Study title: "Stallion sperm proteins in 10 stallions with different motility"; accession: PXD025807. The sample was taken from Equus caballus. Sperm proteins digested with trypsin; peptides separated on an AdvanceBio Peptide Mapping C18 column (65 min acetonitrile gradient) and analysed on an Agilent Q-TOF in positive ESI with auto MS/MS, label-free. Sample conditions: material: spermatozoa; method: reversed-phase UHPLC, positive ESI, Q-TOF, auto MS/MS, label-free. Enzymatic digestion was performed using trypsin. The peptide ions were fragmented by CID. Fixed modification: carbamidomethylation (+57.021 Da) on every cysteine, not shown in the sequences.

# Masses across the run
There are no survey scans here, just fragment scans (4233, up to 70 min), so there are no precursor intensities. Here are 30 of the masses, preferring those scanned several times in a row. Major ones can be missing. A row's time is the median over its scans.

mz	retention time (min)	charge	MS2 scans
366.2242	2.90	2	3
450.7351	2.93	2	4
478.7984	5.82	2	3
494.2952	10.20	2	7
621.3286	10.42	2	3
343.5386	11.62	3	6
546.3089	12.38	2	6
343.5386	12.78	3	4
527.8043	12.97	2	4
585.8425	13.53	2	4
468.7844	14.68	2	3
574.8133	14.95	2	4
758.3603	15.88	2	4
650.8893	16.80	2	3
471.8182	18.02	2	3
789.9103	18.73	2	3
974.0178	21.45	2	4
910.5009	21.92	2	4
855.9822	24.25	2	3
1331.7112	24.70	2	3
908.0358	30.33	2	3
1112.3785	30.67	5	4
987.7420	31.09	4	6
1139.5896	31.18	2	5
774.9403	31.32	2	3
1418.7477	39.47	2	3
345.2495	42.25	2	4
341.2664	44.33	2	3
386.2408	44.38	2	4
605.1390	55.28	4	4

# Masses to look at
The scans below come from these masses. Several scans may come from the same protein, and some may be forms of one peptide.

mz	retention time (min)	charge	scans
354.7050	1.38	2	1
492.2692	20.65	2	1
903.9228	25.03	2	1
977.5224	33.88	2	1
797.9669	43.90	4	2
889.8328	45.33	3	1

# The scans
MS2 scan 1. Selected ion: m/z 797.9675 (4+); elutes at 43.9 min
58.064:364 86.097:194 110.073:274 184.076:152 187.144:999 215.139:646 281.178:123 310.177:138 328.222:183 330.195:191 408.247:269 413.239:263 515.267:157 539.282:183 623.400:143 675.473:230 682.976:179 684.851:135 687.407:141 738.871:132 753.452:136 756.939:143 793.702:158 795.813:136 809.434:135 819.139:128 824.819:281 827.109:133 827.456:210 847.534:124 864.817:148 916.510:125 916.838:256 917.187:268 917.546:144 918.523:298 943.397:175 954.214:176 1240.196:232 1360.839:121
Best candidate: unknown

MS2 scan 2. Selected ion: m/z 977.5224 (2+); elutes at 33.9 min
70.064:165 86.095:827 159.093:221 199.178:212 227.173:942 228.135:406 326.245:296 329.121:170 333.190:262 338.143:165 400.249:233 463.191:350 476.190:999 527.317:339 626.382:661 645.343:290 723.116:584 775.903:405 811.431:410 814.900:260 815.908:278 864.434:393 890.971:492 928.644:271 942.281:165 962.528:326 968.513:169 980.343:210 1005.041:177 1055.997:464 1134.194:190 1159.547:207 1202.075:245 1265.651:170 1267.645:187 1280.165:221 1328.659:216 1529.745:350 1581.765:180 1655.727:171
Best candidate: LIVVSNPVDILSYVAWK, carrying a calcium ion in place of two protons (+37.947 Da) at an undetermined site
Match probability: 0.40
Protein: L-lactate dehydrogenase (LDHAL6B, A0A9L0SXS2), if the peptide is right
Fragment ions: y2+ +WK at 333.190; y11+ at 1328.659; y13+ +SN at 1529.745; y14++ +V at 814.900; y15++ +V at 864.434; b2+ +LI at 227.173; b3+ +V at 326.245; b6+ +VSN at 626.382; y8-NH3+ at 962.528; a2+ at 199.178; prec-H2O++ at 968.513; P immonium at 70.064; L/I immonium at 86.095; W immonium at 159.093

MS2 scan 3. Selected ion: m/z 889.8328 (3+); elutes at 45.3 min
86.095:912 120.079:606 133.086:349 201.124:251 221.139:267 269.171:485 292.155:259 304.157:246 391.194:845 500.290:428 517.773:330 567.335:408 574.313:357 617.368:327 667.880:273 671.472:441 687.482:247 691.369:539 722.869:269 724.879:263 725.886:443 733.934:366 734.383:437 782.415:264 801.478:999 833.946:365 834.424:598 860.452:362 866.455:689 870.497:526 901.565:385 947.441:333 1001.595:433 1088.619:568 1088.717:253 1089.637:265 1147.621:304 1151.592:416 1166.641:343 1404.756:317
Best candidate: MGTLHGGLIATLVDSISTVALLLSER
Match probability: 0.60
Protein: Acyl-coenzyme A thioesterase 13 (ACOT13, A0A3Q2HGG3), if the peptide is right
Fragment ions: y2+ +ER at 304.157; y3+ +S at 391.194; y5+ +LL at 617.368; y7+ +AL at 801.478; y9+ +TV at 1001.595; y10+ +S at 1088.619; b17++ at 833.946; b11-H2O++ at 517.773; b12-H2O+ at 1147.621; b12-H2O++ at 574.313; b15-H2O++ at 724.879; L/I immonium at 86.095

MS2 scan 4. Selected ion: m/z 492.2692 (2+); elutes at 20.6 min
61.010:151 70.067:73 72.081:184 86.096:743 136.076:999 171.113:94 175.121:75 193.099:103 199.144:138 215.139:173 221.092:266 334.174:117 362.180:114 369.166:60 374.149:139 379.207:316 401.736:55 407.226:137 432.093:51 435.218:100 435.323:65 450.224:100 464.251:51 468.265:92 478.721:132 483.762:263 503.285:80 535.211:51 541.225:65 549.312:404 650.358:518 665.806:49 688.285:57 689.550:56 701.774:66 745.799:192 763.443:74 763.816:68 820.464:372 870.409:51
Best candidate: YGITGIGFR
Match probability: 0.99
Protein: Jacalin-type lectin domain-containing protein (A0A3Q2GSZ5)
Fragment ions: y1+ +R at 175.121; y3+ +GF at 379.207; y5+ +GI at 549.312; y6+ +T at 650.358; y7+ +I at 763.443; y8+ +G at 820.464; b2+ +YG at 221.092; b3+ +I at 334.174; b4+ +T at 435.218; y3-NH3+ at 362.180; y8-H2O++ at 401.736; a2+ at 193.099; a4+ at 407.226; int GI at 171.113; int IT at 215.139; L/I immonium at 86.096; Y immonium at 136.076

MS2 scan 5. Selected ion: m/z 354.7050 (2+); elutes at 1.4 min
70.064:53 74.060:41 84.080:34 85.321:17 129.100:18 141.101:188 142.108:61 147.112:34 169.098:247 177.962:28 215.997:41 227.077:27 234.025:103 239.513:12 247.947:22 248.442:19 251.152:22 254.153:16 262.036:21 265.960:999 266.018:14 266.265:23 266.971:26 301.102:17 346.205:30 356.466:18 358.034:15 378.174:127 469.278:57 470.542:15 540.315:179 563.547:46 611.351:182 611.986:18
Best candidate: PAAPAGPK
Match probability: 0.95
Protein: Acetyltransferase component of pyruvate dehydrogenase complex (DLAT, A0A9L0TBB9)
Fragment ions: y1+ +K at 147.112; y5+ at 469.278; y6+ +A at 540.315; y7+ +A at 611.351; b2+ +PA at 169.098; a2+ at 141.101; P immonium at 70.064; K-NH3 immonium at 84.080

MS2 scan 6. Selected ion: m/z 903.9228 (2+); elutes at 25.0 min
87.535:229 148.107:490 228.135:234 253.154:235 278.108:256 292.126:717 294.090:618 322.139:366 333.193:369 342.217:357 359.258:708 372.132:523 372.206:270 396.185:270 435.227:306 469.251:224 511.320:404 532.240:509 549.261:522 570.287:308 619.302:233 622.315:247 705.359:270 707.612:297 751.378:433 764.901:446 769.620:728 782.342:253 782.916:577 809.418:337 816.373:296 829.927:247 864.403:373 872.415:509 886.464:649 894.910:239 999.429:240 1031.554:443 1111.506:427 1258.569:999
Best candidate: SAYNIFISECFQEAK
Match probability: 0.90
Protein: Transcription factor A, mitochondrial (TFAM, A0A3Q2H4F5)
Fragment ions: y5+ at 622.315; y6+ +C at 782.342; y9+ +ISE at 1111.506; y10+ +F at 1258.569; b3+ +SAY at 322.139; b5+ +NI at 549.261; b7+ +FI at 809.418; y13-NH3++ at 816.373; b5-NH3+ at 532.240; prec-H2O++ at 894.910

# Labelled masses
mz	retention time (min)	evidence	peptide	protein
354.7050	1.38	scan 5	PAAPAGPK	DLAT
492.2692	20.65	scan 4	YGITGIGFR	Jacalin-type lectin domain-containing protein (A0A3Q2GSZ5)
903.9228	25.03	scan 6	SAYNIFISECFQEAK	TFAM
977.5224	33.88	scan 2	LIVVSNPVDILSYVAWK, carrying a calcium ion in place of two protons (+37.947 Da) at an undetermined site (only a guess)	LDHAL6B, if the peptide is right
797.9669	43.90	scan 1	unlabelled	-
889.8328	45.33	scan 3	MGTLHGGLIATLVDSISTVALLLSER (uncertain)	ACOT13, if the peptide is right